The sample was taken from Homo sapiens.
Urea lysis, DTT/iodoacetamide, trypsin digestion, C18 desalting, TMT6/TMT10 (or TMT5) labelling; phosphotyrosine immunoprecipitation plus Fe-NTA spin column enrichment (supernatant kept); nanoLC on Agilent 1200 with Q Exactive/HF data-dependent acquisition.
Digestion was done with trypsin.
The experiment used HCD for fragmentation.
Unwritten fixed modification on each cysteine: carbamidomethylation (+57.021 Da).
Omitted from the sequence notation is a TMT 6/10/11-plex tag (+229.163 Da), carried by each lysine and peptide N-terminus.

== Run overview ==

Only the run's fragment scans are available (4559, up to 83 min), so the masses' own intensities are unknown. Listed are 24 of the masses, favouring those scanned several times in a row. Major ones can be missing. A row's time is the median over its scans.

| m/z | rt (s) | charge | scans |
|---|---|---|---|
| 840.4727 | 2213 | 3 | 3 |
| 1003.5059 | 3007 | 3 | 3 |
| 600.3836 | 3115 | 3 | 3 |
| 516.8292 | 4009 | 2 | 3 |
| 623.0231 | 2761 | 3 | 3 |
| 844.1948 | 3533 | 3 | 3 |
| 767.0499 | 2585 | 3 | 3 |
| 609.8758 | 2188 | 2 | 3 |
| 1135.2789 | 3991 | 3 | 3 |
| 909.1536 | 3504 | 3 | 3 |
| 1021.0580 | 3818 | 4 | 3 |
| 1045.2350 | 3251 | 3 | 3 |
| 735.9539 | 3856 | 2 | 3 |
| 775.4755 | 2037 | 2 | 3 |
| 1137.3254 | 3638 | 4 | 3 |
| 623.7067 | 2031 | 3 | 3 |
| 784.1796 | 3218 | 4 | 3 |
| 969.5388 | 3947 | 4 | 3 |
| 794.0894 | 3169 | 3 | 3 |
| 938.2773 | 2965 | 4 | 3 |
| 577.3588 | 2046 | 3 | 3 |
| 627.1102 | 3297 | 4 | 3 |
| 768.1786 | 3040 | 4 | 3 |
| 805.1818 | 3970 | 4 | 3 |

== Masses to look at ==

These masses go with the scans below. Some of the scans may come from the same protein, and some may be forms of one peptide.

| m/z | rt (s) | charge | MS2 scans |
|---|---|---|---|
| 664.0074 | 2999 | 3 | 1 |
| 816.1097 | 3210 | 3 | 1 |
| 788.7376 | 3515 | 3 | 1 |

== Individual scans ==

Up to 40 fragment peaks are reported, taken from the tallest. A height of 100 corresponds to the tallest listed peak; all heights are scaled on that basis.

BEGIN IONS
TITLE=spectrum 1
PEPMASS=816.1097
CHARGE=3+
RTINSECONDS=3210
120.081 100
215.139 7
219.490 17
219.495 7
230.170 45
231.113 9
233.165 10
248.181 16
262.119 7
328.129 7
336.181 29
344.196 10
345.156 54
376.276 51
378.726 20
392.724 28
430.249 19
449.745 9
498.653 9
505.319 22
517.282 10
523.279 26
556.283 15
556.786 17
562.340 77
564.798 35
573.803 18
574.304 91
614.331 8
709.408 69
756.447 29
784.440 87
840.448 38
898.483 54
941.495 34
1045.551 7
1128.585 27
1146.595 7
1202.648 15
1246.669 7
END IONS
Candidate: EASGPINFTVFLTMFGEK
Match confidence: secure
Protein: Myosin regulatory light chain 11 (MYL11, Q96A32)
Fragment ions: immonium F (120.081), b4 (574.304), b6 (784.440), y3 (562.340), y4 (709.408), b7 (898.483), y1 (376.276), tag ion (230.170), y5 (840.448), y6 (941.495), a6 (756.447), b9-H2O (1128.585), y2 (505.319), b2 (430.249), b3 (517.282), int NF (262.119), b8 (1045.551), int LT (215.139), b9 (1146.595)

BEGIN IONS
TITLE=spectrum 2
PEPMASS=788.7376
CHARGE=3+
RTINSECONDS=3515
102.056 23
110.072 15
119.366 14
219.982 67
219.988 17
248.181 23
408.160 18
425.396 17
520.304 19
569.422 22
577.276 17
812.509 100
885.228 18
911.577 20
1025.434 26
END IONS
Candidate: ILLDQVEEAVADFDECIR
Match confidence: probable
Protein: Mitochondrial import receptor subunit TOM70 (TOMM70, O94826)
Fragment ions: b5 (812.509), y8 (1025.434), immonium E (102.056), b3 (569.422), b6 (911.577), y4 (577.276)

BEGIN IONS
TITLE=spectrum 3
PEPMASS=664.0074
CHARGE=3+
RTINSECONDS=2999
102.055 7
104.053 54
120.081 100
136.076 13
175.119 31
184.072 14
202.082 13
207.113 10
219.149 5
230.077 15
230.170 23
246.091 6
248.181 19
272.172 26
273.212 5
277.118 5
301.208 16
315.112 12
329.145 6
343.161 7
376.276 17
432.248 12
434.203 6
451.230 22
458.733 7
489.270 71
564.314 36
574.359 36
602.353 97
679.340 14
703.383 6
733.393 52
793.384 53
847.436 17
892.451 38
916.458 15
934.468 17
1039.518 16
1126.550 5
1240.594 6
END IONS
Candidate: AMSIMNSFVTDIFER
Match confidence: probable
Protein: Histone H2B type 1-A (H2BC1, Q96A08)
Fragment ions: immonium F (120.081), immonium M (104.053), y4 (564.314), y1 (175.119), tag ion (230.170), y3 (451.230), b1 (301.208), y5 (679.340), b2 (432.248), immonium E (102.055), y3-NH3 (434.203), a1 (273.212)

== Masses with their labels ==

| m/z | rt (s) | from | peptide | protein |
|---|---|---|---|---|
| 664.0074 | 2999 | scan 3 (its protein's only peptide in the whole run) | AMSIMNSFVTDIFER | H2BC1 (rests on one peptide) |
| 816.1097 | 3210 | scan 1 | EASGPINFTVFLTMFGEK | MYL11 |
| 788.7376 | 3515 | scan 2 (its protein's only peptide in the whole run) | ILLDQVEEAVADFDECIR | TOMM70 (rests on one peptide) |